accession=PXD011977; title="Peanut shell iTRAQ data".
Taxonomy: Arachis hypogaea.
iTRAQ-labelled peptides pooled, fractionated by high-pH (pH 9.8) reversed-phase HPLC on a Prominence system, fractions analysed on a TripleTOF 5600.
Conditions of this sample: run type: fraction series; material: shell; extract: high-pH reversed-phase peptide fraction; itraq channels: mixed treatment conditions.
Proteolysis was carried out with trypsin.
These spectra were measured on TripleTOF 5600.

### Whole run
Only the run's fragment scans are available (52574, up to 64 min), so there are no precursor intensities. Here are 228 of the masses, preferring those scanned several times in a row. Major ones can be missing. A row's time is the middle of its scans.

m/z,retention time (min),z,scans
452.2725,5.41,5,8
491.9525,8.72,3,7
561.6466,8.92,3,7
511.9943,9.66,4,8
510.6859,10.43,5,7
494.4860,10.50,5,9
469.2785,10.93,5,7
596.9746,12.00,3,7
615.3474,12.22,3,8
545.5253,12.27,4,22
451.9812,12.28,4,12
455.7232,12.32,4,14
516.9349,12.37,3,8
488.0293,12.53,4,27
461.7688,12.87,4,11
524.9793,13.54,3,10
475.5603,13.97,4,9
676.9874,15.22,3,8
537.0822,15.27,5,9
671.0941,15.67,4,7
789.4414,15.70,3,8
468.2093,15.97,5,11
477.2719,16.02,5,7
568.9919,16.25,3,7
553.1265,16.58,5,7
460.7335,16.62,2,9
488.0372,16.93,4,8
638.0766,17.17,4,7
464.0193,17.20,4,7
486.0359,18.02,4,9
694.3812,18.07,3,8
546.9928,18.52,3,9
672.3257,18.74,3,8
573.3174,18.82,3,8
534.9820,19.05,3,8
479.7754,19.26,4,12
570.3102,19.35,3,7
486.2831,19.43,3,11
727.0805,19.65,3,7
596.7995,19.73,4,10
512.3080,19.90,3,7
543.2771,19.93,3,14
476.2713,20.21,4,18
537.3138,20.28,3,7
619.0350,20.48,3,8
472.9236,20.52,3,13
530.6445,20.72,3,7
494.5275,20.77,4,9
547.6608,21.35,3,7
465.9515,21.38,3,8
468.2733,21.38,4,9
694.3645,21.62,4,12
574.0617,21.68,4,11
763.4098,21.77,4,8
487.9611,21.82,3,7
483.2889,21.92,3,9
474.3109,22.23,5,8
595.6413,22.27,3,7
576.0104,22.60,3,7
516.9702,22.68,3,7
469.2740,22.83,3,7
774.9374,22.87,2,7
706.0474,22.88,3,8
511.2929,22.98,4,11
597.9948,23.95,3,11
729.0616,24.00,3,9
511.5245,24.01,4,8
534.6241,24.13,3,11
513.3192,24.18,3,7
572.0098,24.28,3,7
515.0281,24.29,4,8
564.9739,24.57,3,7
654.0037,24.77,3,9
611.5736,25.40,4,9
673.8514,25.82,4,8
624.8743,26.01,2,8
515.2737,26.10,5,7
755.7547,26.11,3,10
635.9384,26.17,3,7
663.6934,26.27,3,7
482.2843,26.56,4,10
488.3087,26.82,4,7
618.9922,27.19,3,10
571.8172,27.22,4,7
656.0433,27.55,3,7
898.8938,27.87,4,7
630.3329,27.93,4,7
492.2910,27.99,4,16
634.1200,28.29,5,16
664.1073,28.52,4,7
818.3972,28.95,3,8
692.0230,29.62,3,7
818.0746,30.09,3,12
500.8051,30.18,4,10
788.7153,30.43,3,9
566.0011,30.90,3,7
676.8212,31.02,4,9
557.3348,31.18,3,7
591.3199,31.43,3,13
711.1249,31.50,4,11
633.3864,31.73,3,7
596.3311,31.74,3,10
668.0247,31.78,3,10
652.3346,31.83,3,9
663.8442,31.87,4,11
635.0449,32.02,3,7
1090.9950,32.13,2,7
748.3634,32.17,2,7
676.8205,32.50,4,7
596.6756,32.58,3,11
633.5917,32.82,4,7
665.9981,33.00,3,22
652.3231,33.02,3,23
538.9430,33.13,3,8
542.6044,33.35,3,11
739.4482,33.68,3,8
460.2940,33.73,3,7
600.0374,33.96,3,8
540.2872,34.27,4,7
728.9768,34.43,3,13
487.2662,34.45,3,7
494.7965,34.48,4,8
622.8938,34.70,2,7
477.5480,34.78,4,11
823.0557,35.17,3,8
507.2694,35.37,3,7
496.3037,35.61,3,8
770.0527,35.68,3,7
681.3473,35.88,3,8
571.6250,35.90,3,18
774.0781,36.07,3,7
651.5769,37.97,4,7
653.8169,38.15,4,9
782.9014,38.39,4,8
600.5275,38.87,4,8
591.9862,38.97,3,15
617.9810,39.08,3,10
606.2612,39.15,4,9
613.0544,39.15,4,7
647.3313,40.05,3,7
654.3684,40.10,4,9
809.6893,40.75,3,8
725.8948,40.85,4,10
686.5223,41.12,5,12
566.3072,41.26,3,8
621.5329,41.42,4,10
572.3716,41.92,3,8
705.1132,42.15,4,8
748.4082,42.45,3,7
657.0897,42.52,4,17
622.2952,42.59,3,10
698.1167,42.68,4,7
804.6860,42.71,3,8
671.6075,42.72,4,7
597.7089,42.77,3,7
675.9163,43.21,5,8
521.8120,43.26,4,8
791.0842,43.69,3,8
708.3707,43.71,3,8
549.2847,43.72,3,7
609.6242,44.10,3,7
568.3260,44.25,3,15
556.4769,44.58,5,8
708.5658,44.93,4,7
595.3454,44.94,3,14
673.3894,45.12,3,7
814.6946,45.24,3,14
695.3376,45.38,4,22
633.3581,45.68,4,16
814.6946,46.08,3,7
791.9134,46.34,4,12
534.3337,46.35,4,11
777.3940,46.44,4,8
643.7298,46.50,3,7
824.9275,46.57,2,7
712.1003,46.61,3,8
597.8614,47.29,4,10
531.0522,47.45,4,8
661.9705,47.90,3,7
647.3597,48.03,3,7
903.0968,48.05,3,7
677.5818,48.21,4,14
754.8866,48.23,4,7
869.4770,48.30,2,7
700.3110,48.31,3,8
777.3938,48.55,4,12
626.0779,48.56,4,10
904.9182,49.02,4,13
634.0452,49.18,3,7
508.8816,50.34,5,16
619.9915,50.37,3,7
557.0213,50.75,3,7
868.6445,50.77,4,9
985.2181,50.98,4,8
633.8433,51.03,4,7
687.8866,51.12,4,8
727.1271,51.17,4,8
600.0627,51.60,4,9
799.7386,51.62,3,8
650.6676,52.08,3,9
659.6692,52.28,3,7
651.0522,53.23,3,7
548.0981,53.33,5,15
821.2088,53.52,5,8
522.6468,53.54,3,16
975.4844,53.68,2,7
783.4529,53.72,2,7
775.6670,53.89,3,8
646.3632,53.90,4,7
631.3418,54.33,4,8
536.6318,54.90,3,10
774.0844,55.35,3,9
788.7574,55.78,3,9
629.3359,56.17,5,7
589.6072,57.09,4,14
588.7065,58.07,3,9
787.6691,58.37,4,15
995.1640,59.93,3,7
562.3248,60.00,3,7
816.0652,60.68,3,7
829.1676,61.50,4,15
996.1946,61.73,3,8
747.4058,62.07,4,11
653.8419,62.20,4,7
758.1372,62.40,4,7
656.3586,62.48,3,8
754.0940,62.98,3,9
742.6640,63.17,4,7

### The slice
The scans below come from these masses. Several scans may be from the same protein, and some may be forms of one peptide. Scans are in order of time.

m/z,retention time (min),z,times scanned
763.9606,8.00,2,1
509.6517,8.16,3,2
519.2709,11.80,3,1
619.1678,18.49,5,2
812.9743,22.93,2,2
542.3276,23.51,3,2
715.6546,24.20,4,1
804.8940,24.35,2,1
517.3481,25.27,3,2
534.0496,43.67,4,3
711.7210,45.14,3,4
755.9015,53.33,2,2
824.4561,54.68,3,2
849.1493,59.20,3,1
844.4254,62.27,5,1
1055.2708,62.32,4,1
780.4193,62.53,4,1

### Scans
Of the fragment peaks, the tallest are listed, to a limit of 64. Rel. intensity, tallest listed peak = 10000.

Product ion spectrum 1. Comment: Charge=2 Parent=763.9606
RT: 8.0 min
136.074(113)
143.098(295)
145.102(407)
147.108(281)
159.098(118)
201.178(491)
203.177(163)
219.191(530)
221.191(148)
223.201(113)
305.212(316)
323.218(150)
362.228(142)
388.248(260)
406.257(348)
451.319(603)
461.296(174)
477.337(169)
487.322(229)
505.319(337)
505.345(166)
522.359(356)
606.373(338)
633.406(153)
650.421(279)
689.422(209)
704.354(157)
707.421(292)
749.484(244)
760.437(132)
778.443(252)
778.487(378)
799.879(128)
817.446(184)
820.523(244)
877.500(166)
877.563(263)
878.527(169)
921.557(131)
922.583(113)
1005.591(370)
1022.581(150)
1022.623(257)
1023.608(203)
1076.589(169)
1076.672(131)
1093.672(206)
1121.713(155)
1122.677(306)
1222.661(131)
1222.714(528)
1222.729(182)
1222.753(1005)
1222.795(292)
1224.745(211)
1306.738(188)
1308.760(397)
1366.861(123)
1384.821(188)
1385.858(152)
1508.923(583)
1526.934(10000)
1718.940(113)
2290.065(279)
ID: [iTRAQ8plex]-TVTTAVQAK[iTRAQ8plex] (very strong)
From: Uncharacterized protein (Ahy_B07g086242, A0A444Y998)
Fragment matches: 451.319 is y1; 522.359 is y2; 650.421 is y3; 749.484 is y4; 820.523 is y5; 921.557 is y6; 461.296 is y6 2+; 1022.623 is y7; 406.257 is b1; 505.319 is b2; 606.373 is b3; 707.421 is b4; 1005.591 is b7; 487.322 is b2-H2O; 689.422 is b4-H2O; 760.437 is b5-H2O; 477.337 is a2; 1526.934 is p; 305.212 is intact tag

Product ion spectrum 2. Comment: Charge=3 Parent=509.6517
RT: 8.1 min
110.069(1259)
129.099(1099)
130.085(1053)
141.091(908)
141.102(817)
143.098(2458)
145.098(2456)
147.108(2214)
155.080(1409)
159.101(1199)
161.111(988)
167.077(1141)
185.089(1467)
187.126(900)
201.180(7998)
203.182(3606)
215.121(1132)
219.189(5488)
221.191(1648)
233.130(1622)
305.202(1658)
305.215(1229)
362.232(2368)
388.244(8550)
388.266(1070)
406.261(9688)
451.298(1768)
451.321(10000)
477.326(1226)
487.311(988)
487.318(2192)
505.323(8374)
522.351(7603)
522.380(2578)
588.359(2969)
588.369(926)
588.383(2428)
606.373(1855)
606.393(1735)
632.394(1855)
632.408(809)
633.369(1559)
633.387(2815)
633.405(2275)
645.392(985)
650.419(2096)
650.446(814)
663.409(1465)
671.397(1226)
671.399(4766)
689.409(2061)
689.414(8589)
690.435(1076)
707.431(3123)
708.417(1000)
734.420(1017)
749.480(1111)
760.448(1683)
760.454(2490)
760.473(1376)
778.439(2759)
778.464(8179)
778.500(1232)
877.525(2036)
The same neutral mass as scan 1, at another charge and at about the same time. Recurring here: scan 1's b1, b2, b3, b4, y1, y2, y3 and y4.
ID: [iTRAQ8plex]-TVTTAVQAK[iTRAQ8plex] (very strong)
From: Uncharacterized protein (Ahy_B07g086242, A0A444Y998)
Fragment matches: 451.321 is y1; 522.351 is y2; 650.419 is y3; 749.480 is y4; 406.261 is b1; 505.323 is b2; 606.373 is b3; 707.431 is b4; 778.464 is b5; 877.525 is b6; 632.408 is y3-H2O; 633.387 is y3-NH3; 487.318 is b2-H2O; 588.369 is b3-H2O; 689.414 is b4-H2O; 760.448 is b5-H2O; 477.326 is a2; 305.215 is intact tag

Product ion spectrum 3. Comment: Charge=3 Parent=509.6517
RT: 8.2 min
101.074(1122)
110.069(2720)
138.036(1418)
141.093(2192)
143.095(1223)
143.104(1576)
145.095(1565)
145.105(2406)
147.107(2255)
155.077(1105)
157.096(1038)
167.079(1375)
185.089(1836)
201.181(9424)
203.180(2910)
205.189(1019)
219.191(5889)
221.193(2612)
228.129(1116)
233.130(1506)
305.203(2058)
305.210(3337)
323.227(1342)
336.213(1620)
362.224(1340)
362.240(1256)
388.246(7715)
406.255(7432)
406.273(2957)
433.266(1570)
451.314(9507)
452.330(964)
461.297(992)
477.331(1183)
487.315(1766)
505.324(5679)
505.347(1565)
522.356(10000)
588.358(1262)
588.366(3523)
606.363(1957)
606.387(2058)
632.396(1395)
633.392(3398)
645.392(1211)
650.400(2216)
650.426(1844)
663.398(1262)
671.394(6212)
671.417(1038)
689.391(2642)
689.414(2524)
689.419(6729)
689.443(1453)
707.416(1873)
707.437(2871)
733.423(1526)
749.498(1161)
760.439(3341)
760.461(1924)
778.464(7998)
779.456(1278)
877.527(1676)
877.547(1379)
The same precursor as scan 2 and at about the same time. The peaks in common include scan 2's b2, b3, b4, b5, b6, y1, y2 and y3.
ID: [iTRAQ8plex]-TVTTAVQAK[iTRAQ8plex] (very strong)
From: Uncharacterized protein (Ahy_B07g086242, A0A444Y998)
Fragment matches: 451.314 is y1; 522.356 is y2; 650.426 is y3; 406.255 is b1; 505.324 is b2; 606.387 is b3; 707.416 is b4; 778.464 is b5; 877.527 is b6; 633.392 is y3-NH3; 487.315 is b2-H2O; 588.366 is b3-H2O; 689.414 is b4-H2O; 760.461 is b5-H2O; 477.331 is a2; 305.210 is intact tag

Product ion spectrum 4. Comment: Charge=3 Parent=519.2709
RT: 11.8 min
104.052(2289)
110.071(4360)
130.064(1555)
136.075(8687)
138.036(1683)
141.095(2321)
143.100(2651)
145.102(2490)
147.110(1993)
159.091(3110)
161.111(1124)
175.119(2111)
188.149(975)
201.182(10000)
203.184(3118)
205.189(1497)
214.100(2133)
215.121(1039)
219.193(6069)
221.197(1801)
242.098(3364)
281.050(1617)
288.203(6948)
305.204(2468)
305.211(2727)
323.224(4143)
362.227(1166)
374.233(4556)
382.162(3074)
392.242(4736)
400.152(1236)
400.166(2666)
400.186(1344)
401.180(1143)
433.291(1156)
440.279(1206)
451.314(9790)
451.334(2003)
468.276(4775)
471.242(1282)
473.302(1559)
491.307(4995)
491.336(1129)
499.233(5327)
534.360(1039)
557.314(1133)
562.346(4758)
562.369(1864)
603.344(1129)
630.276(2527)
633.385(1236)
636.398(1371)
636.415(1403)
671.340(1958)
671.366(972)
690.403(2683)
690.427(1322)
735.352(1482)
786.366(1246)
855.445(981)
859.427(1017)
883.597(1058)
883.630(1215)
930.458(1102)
ID: [iTRAQ8plex]-SVAAGMNAM[Oxidation]DLR (strong); else [iTRAQ8plex]-SVAAGM[Oxidation]NAMDLR (very weak)
From: Chaperonin CPN60-2 (Ahy_B09g098393, A0A444XRR8)
Fragment matches (best match): 175.119 is y1; 288.203 is y2; 735.352 is y6; 392.242 is b1; 491.307 is b2; 562.346 is b3; 633.385 is b4; 690.403 is b5; 671.340 is y6-CH4SO; 473.302 is b2-H2O; 534.360 is a3; 104.052 is immonium M; 305.211 is intact tag

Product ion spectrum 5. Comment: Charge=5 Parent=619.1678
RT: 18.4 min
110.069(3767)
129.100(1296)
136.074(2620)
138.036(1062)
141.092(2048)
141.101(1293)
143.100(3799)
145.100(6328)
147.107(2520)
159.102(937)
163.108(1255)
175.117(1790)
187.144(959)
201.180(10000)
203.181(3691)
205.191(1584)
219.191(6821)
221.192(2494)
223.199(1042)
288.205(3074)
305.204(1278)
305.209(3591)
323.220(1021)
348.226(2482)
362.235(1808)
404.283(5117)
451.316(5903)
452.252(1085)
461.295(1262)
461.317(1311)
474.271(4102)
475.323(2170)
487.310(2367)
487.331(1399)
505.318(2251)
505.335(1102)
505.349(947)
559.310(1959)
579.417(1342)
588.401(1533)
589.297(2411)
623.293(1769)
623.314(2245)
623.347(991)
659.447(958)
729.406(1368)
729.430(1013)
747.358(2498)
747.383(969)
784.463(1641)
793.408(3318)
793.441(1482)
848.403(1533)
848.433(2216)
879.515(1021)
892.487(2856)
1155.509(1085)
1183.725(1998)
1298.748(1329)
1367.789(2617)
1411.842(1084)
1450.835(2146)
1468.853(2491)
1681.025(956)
ID: [iTRAQ8plex]-VTISK[iTRAQ8plex]DDTVILDGAGDK[iTRAQ8plex]K[iTRAQ8plex] (very strong)
From: Chaperonin CPN60-2 (Ahy_B09g098393, A0A444XRR8)
Fragment matches: 451.316 is y1; 1183.725 is y6; 1298.748 is y7; 1411.842 is y8; 404.283 is b1; 505.335 is b2; 1367.789 is b7; 1468.853 is b8; 784.463 is b9 2+; 1681.025 is b10; 487.310 is b2-H2O; 1450.835 is b8-H2O

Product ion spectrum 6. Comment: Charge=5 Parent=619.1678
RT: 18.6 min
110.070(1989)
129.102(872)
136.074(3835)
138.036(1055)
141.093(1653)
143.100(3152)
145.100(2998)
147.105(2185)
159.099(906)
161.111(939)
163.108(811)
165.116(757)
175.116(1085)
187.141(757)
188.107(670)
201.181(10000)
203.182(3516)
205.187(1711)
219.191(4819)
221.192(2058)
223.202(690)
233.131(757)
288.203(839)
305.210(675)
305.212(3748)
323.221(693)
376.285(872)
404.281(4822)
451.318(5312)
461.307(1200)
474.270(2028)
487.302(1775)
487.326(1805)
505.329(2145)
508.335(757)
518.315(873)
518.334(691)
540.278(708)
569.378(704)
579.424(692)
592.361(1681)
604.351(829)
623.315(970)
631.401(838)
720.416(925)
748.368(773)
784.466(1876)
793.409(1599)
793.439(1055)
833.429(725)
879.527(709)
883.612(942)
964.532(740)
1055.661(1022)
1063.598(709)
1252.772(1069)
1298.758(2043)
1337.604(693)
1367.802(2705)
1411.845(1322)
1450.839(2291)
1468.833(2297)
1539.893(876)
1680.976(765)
The same precursor as scan 5 and at about the same time. Shared peaks include scan 5's b1, b2, b7, b8, b9 2+, y1, y7 and y8.
ID: [iTRAQ8plex]-VTISK[iTRAQ8plex]DDTVILDGAGDK[iTRAQ8plex]K[iTRAQ8plex] (very strong)
From: Chaperonin CPN60-2 (Ahy_B09g098393, A0A444XRR8)
Fragment matches: 451.318 is y1; 883.612 is y2; 1055.661 is y4; 592.361 is y6 2+; 1298.758 is y7; 1411.845 is y8; 404.281 is b1; 505.329 is b2; 569.378 is b5 2+; 1252.772 is b6; 1367.802 is b7; 1468.833 is b8; 784.466 is b9 2+; 1680.976 is b10; 487.326 is b2-H2O; 1450.839 is b8-H2O; 376.285 is a1; 305.212 is intact tag

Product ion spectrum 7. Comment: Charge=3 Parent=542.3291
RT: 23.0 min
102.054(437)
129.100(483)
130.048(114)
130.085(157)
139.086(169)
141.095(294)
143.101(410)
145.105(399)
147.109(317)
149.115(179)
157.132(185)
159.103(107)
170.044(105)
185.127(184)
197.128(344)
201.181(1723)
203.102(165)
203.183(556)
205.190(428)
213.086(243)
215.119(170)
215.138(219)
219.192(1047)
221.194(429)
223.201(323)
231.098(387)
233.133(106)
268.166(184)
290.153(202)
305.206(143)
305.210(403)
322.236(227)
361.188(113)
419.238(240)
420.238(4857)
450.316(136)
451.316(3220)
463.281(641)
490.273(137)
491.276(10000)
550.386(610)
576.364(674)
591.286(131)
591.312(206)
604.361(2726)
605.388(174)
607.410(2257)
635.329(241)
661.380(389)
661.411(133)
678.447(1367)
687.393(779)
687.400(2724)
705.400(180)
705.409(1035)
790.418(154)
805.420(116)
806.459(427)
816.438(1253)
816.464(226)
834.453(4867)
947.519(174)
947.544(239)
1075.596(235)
ID: [iTRAQ8plex]-DALTEIAGVK[iTRAQ8plex] (very strong)
From: Enoyl reductase (ER) domain-containing protein (Ahy_B03g067317, A0A445A6F4)
Fragment matches: 451.316 is y1; 550.386 is y2; 607.410 is y3; 678.447 is y4; 420.238 is b1; 491.276 is b2; 604.361 is b3; 705.409 is b4; 834.453 is b5; 947.544 is b6; 1075.596 is b8; 687.400 is b4-H2O; 816.438 is b5-H2O; 463.281 is a2; 576.364 is a3; 806.459 is a5; 157.132 is AL-CO internal; 185.127 is AL internal; 197.128 is LT-H2O internal; 203.102 is TE-CO internal; 213.086 is TE-H2O internal; 215.138 is LT internal; 231.098 is TE internal; 102.054 is immonium E; 305.210 is intact tag

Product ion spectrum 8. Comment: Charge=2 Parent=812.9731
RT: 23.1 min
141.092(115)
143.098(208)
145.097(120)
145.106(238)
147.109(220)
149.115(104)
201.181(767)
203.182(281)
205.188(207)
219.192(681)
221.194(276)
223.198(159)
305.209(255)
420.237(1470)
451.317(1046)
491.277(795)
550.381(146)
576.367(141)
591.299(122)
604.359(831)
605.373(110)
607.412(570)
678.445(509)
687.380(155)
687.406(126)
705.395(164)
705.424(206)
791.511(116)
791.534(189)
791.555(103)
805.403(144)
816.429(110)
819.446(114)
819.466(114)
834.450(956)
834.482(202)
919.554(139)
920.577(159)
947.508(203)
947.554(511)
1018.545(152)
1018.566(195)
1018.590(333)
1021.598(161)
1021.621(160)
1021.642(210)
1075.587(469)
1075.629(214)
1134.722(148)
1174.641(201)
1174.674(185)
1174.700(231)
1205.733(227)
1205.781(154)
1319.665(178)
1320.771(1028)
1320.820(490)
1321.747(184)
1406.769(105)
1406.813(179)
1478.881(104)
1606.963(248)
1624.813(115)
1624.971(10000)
The same neutral mass as scan 7, at another charge and at about the same time. The peaks in common include scan 7's b4, b5, b6, b8, y1, y2, y3 and y4.
ID: [iTRAQ8plex]-DALTEIAGVK[iTRAQ8plex] (very strong)
From: Enoyl reductase (ER) domain-containing protein (Ahy_B03g067317, A0A445A6F4)
Fragment matches: 451.317 is y1; 550.381 is y2; 607.412 is y3; 678.445 is y4; 791.534 is y5; 920.577 is y6; 1021.621 is y7; 1134.722 is y8; 1205.733 is y9; 420.237 is b1; 491.277 is b2; 604.359 is b3; 705.395 is b4; 834.450 is b5; 947.554 is b6; 1018.566 is b7; 1075.587 is b8; 1174.674 is b9; 687.406 is b4-H2O; 816.429 is b5-H2O; 576.367 is a3; 1624.971 is p

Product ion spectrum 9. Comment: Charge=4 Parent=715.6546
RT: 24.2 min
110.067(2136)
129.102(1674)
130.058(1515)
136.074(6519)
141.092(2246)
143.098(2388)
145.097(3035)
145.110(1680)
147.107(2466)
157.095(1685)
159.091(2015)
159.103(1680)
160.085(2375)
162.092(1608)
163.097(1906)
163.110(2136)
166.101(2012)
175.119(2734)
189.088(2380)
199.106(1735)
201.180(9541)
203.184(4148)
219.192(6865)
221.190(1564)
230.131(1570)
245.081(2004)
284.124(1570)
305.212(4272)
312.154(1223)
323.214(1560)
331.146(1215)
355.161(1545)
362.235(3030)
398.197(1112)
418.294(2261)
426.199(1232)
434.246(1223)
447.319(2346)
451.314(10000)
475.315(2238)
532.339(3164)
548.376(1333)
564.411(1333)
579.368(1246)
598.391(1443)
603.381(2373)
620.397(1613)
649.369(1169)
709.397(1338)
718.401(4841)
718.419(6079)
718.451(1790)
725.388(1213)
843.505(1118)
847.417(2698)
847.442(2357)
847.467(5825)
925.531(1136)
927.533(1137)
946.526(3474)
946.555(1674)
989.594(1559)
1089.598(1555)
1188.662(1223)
ID: [iTRAQ8plex]-GLGADEVLDYK[iTRAQ8plex]TPEGAALK[iTRAQ8plex] (very strong)
From: Enoyl reductase (ER) domain-containing protein (Ahy_B03g067317, A0A445A6F4)
Fragment matches: 451.314 is y1; 564.411 is y2; 989.594 is y7; 843.505 is y10 2+; 362.235 is b1; 475.315 is b2; 532.339 is b3; 603.381 is b4; 718.401 is b5; 847.442 is b6; 946.526 is b7; 447.319 is a2; 284.124 is PEG internal; 355.161 is PEGA internal; 426.199 is PEGAA internal; 136.074 is immonium Y; 305.212 is intact tag

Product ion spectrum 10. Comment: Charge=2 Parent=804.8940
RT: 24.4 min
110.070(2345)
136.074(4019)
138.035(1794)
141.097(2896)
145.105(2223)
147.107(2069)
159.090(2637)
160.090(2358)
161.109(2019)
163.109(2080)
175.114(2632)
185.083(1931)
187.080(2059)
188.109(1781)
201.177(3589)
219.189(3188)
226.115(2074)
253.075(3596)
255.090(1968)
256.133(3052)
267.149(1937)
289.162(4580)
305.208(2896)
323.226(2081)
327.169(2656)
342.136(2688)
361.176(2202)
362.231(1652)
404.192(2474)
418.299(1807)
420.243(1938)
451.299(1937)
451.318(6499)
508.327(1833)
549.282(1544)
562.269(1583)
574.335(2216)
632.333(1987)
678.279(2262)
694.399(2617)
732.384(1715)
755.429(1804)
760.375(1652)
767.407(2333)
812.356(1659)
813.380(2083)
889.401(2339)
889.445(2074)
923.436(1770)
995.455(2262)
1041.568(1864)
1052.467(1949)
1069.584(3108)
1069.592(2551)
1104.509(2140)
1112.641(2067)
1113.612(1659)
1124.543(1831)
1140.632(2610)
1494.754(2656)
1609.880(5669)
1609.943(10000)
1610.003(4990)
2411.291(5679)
ID: unknown

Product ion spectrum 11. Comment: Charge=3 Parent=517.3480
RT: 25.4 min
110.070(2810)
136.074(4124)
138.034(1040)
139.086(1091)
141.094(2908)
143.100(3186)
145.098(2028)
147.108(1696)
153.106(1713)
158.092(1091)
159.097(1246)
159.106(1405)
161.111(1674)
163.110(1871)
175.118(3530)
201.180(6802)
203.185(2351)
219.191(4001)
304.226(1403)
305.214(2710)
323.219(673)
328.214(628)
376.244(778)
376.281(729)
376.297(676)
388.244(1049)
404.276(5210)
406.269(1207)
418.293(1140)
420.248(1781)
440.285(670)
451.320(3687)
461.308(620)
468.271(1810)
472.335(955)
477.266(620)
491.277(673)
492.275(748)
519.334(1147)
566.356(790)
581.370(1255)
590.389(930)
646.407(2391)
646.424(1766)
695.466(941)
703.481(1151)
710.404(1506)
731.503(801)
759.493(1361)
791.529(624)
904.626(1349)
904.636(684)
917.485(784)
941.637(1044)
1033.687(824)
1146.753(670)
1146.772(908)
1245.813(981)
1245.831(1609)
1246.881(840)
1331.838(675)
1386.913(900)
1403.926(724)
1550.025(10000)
ID: [iTRAQ8plex]-VLELALK[iTRAQ8plex]R (moderate); else [iTRAQ8plex]-VLEIAIK[iTRAQ8plex]R (very weak)
From: Chaperonin CPN60-2 (Ahy_B09g098393, A0A444XRR8)
Fragment matches (best match): 175.118 is y1; 791.529 is y4; 904.626 is y5; 1033.687 is y6; 1146.753 is y7; 404.276 is b1; 646.407 is b3; 759.493 is b4; 158.092 is y1-NH3; 590.389 is y2-NH3; 703.481 is y3-NH3; 376.281 is a1; 1550.025 is p; 305.214 is intact tag

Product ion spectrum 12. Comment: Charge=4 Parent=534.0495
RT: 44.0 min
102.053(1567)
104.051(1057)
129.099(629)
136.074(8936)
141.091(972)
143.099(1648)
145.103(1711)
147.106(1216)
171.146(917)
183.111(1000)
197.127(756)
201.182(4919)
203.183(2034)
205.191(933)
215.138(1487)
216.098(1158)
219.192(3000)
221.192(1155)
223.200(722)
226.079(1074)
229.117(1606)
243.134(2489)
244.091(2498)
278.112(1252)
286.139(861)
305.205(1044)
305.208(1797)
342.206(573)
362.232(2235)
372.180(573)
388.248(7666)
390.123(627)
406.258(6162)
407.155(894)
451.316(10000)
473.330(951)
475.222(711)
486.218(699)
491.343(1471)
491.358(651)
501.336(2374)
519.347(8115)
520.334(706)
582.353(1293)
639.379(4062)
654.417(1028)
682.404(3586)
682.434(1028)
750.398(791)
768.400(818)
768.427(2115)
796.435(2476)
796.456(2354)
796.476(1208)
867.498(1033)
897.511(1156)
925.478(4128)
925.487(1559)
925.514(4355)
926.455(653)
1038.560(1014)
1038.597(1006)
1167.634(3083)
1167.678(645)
ID: [iTRAQ8plex]-TLYNELEVVEGMK[iTRAQ8plex] (very strong)
From: Chaperonin CPN60-2 (Ahy_B09g098393, A0A444XRR8)
Fragment matches: 451.316 is y1; 582.353 is y2; 639.379 is y3; 768.427 is y4; 867.498 is y5; 406.258 is b1; 519.347 is b2; 682.404 is b3; 796.456 is b4; 925.487 is b5; 1038.560 is b6; 1167.634 is b7; 750.398 is y4-H2O; 501.336 is b2-H2O; 491.343 is a2; 654.417 is a3; 215.138 is EL-CO internal; 216.098 is NE-CO internal; 229.117 is EV internal; 243.134 is EL internal; 244.091 is NE internal; 278.112 is YN internal; 286.139 is VEG internal; 407.155 is YNE internal; 486.218 is NELE internal; 104.051 is immonium M; 136.074 is immonium Y

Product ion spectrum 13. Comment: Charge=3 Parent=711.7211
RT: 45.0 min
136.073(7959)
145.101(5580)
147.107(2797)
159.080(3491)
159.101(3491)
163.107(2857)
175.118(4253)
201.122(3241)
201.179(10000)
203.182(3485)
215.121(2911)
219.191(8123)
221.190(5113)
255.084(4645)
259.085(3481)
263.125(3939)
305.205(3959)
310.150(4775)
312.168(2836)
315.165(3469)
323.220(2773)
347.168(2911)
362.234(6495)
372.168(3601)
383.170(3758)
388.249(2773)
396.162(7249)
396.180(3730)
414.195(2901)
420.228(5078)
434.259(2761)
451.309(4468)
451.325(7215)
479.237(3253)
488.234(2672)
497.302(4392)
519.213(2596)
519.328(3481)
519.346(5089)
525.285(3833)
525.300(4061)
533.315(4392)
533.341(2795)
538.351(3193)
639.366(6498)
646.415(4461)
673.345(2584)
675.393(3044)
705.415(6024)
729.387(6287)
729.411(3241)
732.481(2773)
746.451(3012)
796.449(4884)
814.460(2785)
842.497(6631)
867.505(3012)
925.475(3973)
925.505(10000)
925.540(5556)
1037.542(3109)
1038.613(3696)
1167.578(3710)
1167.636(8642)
The same neutral mass as scan 12, in a different charge state. The peaks in common include scan 12's b2, b5, b7, y1 and y5.
ID: [iTRAQ8plex]-TLYNELEVVEGMK[iTRAQ8plex] (strong)
From: Chaperonin CPN60-2 (Ahy_B09g098393, A0A444XRR8)
Fragment matches: 451.325 is y1; 867.505 is y5; 434.259 is y5 2+; 519.346 is b2; 925.505 is b5; 1167.636 is b7

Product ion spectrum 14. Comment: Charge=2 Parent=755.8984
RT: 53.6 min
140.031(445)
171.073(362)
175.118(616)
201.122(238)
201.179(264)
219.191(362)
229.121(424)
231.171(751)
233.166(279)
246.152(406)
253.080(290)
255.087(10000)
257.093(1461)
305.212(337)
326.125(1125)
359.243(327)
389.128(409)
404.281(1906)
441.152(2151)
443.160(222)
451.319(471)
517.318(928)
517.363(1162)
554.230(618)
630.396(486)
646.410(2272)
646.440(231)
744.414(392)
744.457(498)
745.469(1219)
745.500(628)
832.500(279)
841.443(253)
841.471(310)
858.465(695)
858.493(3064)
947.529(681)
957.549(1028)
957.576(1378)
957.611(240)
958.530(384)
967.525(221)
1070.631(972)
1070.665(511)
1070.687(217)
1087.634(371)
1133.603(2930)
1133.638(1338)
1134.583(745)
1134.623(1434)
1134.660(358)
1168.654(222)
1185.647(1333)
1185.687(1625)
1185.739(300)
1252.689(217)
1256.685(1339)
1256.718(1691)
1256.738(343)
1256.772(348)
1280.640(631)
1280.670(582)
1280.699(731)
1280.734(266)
ID: [iTRAQ8plex]-VLEVSDADFLV (very strong)
From: Leucine-rich repeat-containing N-terminal plant-type domain-containing protein (Ahy_A05g024200, A0A445D602)
Fragment matches: 231.171 is y2; 404.281 is b1; 517.363 is b2; 646.410 is b3; 745.469 is b4; 832.500 is b5; 947.529 is b6; 1133.603 is b8; 1280.670 is b9; 389.128 is SDAD internal; 305.212 is intact tag

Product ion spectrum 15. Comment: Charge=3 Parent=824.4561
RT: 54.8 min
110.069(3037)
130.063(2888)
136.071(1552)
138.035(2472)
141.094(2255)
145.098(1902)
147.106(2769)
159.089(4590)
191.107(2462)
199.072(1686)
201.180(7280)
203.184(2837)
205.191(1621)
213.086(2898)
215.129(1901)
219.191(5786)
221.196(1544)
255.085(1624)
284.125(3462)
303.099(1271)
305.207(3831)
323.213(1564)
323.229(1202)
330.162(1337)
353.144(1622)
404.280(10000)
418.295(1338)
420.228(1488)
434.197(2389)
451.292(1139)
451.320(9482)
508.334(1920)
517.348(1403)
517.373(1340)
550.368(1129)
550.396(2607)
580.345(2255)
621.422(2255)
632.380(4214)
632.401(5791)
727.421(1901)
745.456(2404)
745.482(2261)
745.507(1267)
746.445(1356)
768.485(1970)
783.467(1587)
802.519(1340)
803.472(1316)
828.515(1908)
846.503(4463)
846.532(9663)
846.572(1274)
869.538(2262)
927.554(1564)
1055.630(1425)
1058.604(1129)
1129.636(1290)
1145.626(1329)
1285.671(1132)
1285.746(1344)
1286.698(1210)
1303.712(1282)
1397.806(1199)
ID: [iTRAQ8plex]-VIDLTPN[Deamidated]ASSLWTFAVK[iTRAQ8plex] (strong)
From: Enoyl reductase (ER) domain-containing protein (Ahy_B03g067317, A0A445A6F4)
Fragment matches: 451.320 is y1; 550.396 is y2; 621.422 is y3; 768.485 is y4; 869.538 is y5; 1055.630 is y6; 404.280 is b1; 517.373 is b2; 632.401 is b3; 745.482 is b4; 846.532 is b5; 1058.604 is b7; 1129.636 is b8; 1303.712 is b10; 828.515 is b5-H2O; 1285.671 is b10-H2O; 1286.698 is b10-NH3; 284.125 is PN[Deamidated]A internal; 159.089 is immonium W

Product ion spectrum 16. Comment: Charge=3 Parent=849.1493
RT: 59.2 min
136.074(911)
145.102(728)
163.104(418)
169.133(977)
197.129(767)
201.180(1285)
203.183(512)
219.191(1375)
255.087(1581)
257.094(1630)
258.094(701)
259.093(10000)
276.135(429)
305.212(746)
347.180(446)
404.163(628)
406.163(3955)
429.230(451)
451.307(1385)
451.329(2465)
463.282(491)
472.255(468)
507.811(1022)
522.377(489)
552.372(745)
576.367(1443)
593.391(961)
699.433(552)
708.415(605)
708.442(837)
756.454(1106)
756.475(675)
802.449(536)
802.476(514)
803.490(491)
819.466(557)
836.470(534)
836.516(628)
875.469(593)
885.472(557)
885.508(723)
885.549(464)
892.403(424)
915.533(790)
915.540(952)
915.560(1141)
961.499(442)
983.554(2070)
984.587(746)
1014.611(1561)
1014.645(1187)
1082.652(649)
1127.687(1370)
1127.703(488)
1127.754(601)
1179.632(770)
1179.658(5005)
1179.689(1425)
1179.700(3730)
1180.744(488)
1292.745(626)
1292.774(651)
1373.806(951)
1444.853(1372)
ID: [iTRAQ8plex]-GTIPEIVIYTAVVEGFTK[iTRAQ8plex] (very strong)
From: Pentatricopeptide repeat-containing protein (Ahy_B05g079395, A0A444Z9T3)
Fragment matches: 552.372 is y2; 699.433 is y3; 756.454 is y4; 885.508 is y5; 463.282 is b2; 576.367 is b3; 802.449 is b5; 915.540 is b6; 1014.611 is b7; 1127.703 is b8; 1373.806 is b10-H2O; 1444.853 is b11-H2O; 136.074 is immonium Y; 305.212 is intact tag

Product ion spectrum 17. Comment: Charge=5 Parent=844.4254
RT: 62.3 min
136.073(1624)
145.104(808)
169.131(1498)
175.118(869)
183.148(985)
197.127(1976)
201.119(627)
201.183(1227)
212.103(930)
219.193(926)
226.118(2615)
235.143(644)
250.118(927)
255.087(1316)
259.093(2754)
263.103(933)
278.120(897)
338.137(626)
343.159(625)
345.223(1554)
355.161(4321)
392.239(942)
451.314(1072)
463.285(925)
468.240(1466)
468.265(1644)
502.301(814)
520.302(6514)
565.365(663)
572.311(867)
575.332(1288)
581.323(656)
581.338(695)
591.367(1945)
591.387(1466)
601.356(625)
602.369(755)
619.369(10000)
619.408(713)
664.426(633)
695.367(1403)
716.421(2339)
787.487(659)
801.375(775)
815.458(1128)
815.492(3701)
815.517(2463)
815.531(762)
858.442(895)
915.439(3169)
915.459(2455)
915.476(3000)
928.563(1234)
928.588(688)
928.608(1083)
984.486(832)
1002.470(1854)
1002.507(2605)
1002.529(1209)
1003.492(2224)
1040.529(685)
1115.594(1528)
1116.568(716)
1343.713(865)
ID: [iTRAQ8plex]-SAGVPVIFDAGGMDSPIPQELLNYVDILSPNETELGR (strong)
From: Ribokinase (Ahy_B08g091990, A0A444Y2Z5)
Fragment matches: 175.118 is y1; 345.223 is y3; 915.459 is y8; 1002.470 is y9; 392.239 is b1; 463.285 is b2; 520.302 is b3; 619.369 is b4; 716.421 is b5; 815.492 is b6; 928.588 is b7; 801.375 is y7-NH3; 984.486 is y9-H2O; 601.356 is b4-H2O; 355.161 is PQE internal; 468.240 is IPQE internal; 581.323 is PQELL internal; 695.367 is PQELLN internal; 136.073 is immonium Y

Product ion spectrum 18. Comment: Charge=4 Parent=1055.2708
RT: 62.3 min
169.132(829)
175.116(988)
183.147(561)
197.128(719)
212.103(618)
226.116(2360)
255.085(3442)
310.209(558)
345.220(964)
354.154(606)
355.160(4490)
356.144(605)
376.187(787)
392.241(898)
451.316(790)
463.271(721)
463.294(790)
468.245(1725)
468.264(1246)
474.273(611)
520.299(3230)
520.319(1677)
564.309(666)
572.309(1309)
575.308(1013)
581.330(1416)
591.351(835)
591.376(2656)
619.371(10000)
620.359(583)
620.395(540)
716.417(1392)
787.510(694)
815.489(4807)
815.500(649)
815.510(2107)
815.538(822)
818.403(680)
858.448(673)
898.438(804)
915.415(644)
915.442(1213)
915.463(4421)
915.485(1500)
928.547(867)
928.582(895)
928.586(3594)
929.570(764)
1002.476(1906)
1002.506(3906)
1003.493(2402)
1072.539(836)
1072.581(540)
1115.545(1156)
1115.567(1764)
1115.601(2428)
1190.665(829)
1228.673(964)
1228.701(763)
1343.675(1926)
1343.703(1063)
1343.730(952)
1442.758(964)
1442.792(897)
The same neutral mass as scan 17, at another charge and at about the same time. The peaks in common include that scan's b4, b5, b6, b7, y1, y3, y8 and y9.
ID: [iTRAQ8plex]-SAGVPVIFDAGGMDSPIPQELLNYVDILSPNETELGR (very strong)
From: Ribokinase (Ahy_B08g091990, A0A444Y2Z5)
Fragment matches: 175.116 is y1; 345.220 is y3; 474.273 is y4; 575.308 is y5; 818.403 is y7; 915.463 is y8; 1002.476 is y9; 1115.567 is y10; 1228.673 is y11; 1343.675 is y12; 1442.758 is y13; 392.241 is b1; 520.299 is b3; 619.371 is b4; 716.417 is b5; 815.489 is b6; 928.582 is b7; 1190.665 is b9; 898.438 is y8-NH3; 591.376 is a4; 310.209 is PVI internal; 355.160 is PQE internal; 376.187 is IFD internal; 468.245 is IPQE internal; 572.309 is PVIFD internal; 581.330 is PQELL internal

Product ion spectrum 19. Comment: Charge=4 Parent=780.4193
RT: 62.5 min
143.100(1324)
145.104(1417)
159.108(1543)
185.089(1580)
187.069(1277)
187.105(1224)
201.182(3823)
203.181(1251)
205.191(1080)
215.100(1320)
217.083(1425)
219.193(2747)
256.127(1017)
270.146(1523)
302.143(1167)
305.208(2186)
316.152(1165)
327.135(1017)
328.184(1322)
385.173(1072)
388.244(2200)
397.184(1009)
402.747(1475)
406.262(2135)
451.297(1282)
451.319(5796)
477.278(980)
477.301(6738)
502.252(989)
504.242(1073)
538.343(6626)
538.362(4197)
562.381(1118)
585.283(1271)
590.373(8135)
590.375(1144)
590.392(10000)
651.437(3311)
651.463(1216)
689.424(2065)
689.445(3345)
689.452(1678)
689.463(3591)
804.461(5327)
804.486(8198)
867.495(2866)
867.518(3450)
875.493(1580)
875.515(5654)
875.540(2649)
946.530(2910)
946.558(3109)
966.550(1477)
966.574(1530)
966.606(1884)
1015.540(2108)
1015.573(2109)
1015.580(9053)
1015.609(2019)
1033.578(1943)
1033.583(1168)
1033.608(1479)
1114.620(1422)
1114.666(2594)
ID: [iTRAQ8plex]-TALVDAASVSSLMTTTEAVVSELSK[iTRAQ8plex] (very strong)
From: a variant or close relative of Chaperonin CPN60-2 (Ahy_B09g098393, A0A444XRR8)
Fragment matches: 451.319 is y1; 538.343 is y2; 651.437 is y3; 867.518 is y5; 966.574 is y6; 406.262 is b1; 477.301 is b2; 590.375 is b3; 689.452 is b4; 804.486 is b5; 875.515 is b6; 946.558 is b7; 1033.583 is b8; 1015.573 is b8-H2O; 1114.620 is b9-H2O; 562.381 is a3; 316.152 is VSE internal

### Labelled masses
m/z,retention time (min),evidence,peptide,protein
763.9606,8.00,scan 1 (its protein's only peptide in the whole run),[iTRAQ8plex]-TVTTAVQAK[iTRAQ8plex],Uncharacterized protein (A0A444Y998) (rests on one peptide)
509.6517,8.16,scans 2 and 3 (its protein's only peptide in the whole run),[iTRAQ8plex]-TVTTAVQAK[iTRAQ8plex],Uncharacterized protein (A0A444Y998) (rests on one peptide)
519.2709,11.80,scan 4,[iTRAQ8plex]-SVAAGMNAM[Oxidation]DLR (site uncertain),Chaperonin CPN60-2 (A0A444XRR8)
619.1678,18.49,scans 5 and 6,[iTRAQ8plex]-VTISK[iTRAQ8plex]DDTVILDGAGDK[iTRAQ8plex]K[iTRAQ8plex],Chaperonin CPN60-2 (A0A444XRR8)
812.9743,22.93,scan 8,[iTRAQ8plex]-DALTEIAGVK[iTRAQ8plex],Enoyl reductase (ER) domain-containing protein (A0A445A6F4)
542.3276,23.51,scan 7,[iTRAQ8plex]-DALTEIAGVK[iTRAQ8plex],Enoyl reductase (ER) domain-containing protein (A0A445A6F4)
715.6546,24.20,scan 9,[iTRAQ8plex]-GLGADEVLDYK[iTRAQ8plex]TPEGAALK[iTRAQ8plex],Enoyl reductase (ER) domain-containing protein (A0A445A6F4)
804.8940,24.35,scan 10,unlabelled,-
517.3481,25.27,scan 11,[iTRAQ8plex]-VLELALK[iTRAQ8plex]R (I or L uncertain),Chaperonin CPN60-2 (A0A444XRR8)
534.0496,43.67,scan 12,[iTRAQ8plex]-TLYNELEVVEGMK[iTRAQ8plex],Chaperonin CPN60-2 (A0A444XRR8)
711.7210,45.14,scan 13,[iTRAQ8plex]-TLYNELEVVEGMK[iTRAQ8plex],Chaperonin CPN60-2 (A0A444XRR8)
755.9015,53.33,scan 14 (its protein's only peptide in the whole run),[iTRAQ8plex]-VLEVSDADFLV,Leucine-rich repeat-containing N-terminal plant-type domain-containing protein (A0A445D602) (rests on one peptide)
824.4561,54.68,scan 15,[iTRAQ8plex]-VIDLTPN[Deamidated]ASSLWTFAVK[iTRAQ8plex],Enoyl reductase (ER) domain-containing protein (A0A445A6F4)
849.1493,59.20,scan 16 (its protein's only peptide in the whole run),[iTRAQ8plex]-GTIPEIVIYTAVVEGFTK[iTRAQ8plex],Pentatricopeptide repeat-containing protein (A0A444Z9T3) (rests on one peptide)
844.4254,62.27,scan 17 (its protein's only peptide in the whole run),[iTRAQ8plex]-SAGVPVIFDAGGMDSPIPQELLNYVDILSPNETELGR,Ribokinase (A0A444Y2Z5) (rests on one peptide)
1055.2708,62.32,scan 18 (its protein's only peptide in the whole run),[iTRAQ8plex]-SAGVPVIFDAGGMDSPIPQELLNYVDILSPNETELGR,Ribokinase (A0A444Y2Z5) (rests on one peptide)
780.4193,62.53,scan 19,[iTRAQ8plex]-TALVDAASVSSLMTTTEAVVSELSK[iTRAQ8plex],a variant or close relative of Chaperonin CPN60-2 (A0A444XRR8)

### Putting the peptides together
- Scans 4, 5, 6, 11, 12, 13 and 19: 5 peptides of Chaperonin CPN60-2 (Ahy_B09g098393, A0A444XRR8) or of its close relatives.
- Scans 7, 8, 9 and 15: 3 peptides of Enoyl reductase (ER) domain-containing protein (Ahy_B03g067317, A0A445A6F4). These scans cover residues 150-159, 207-225 and 257-273 of its 339 residues.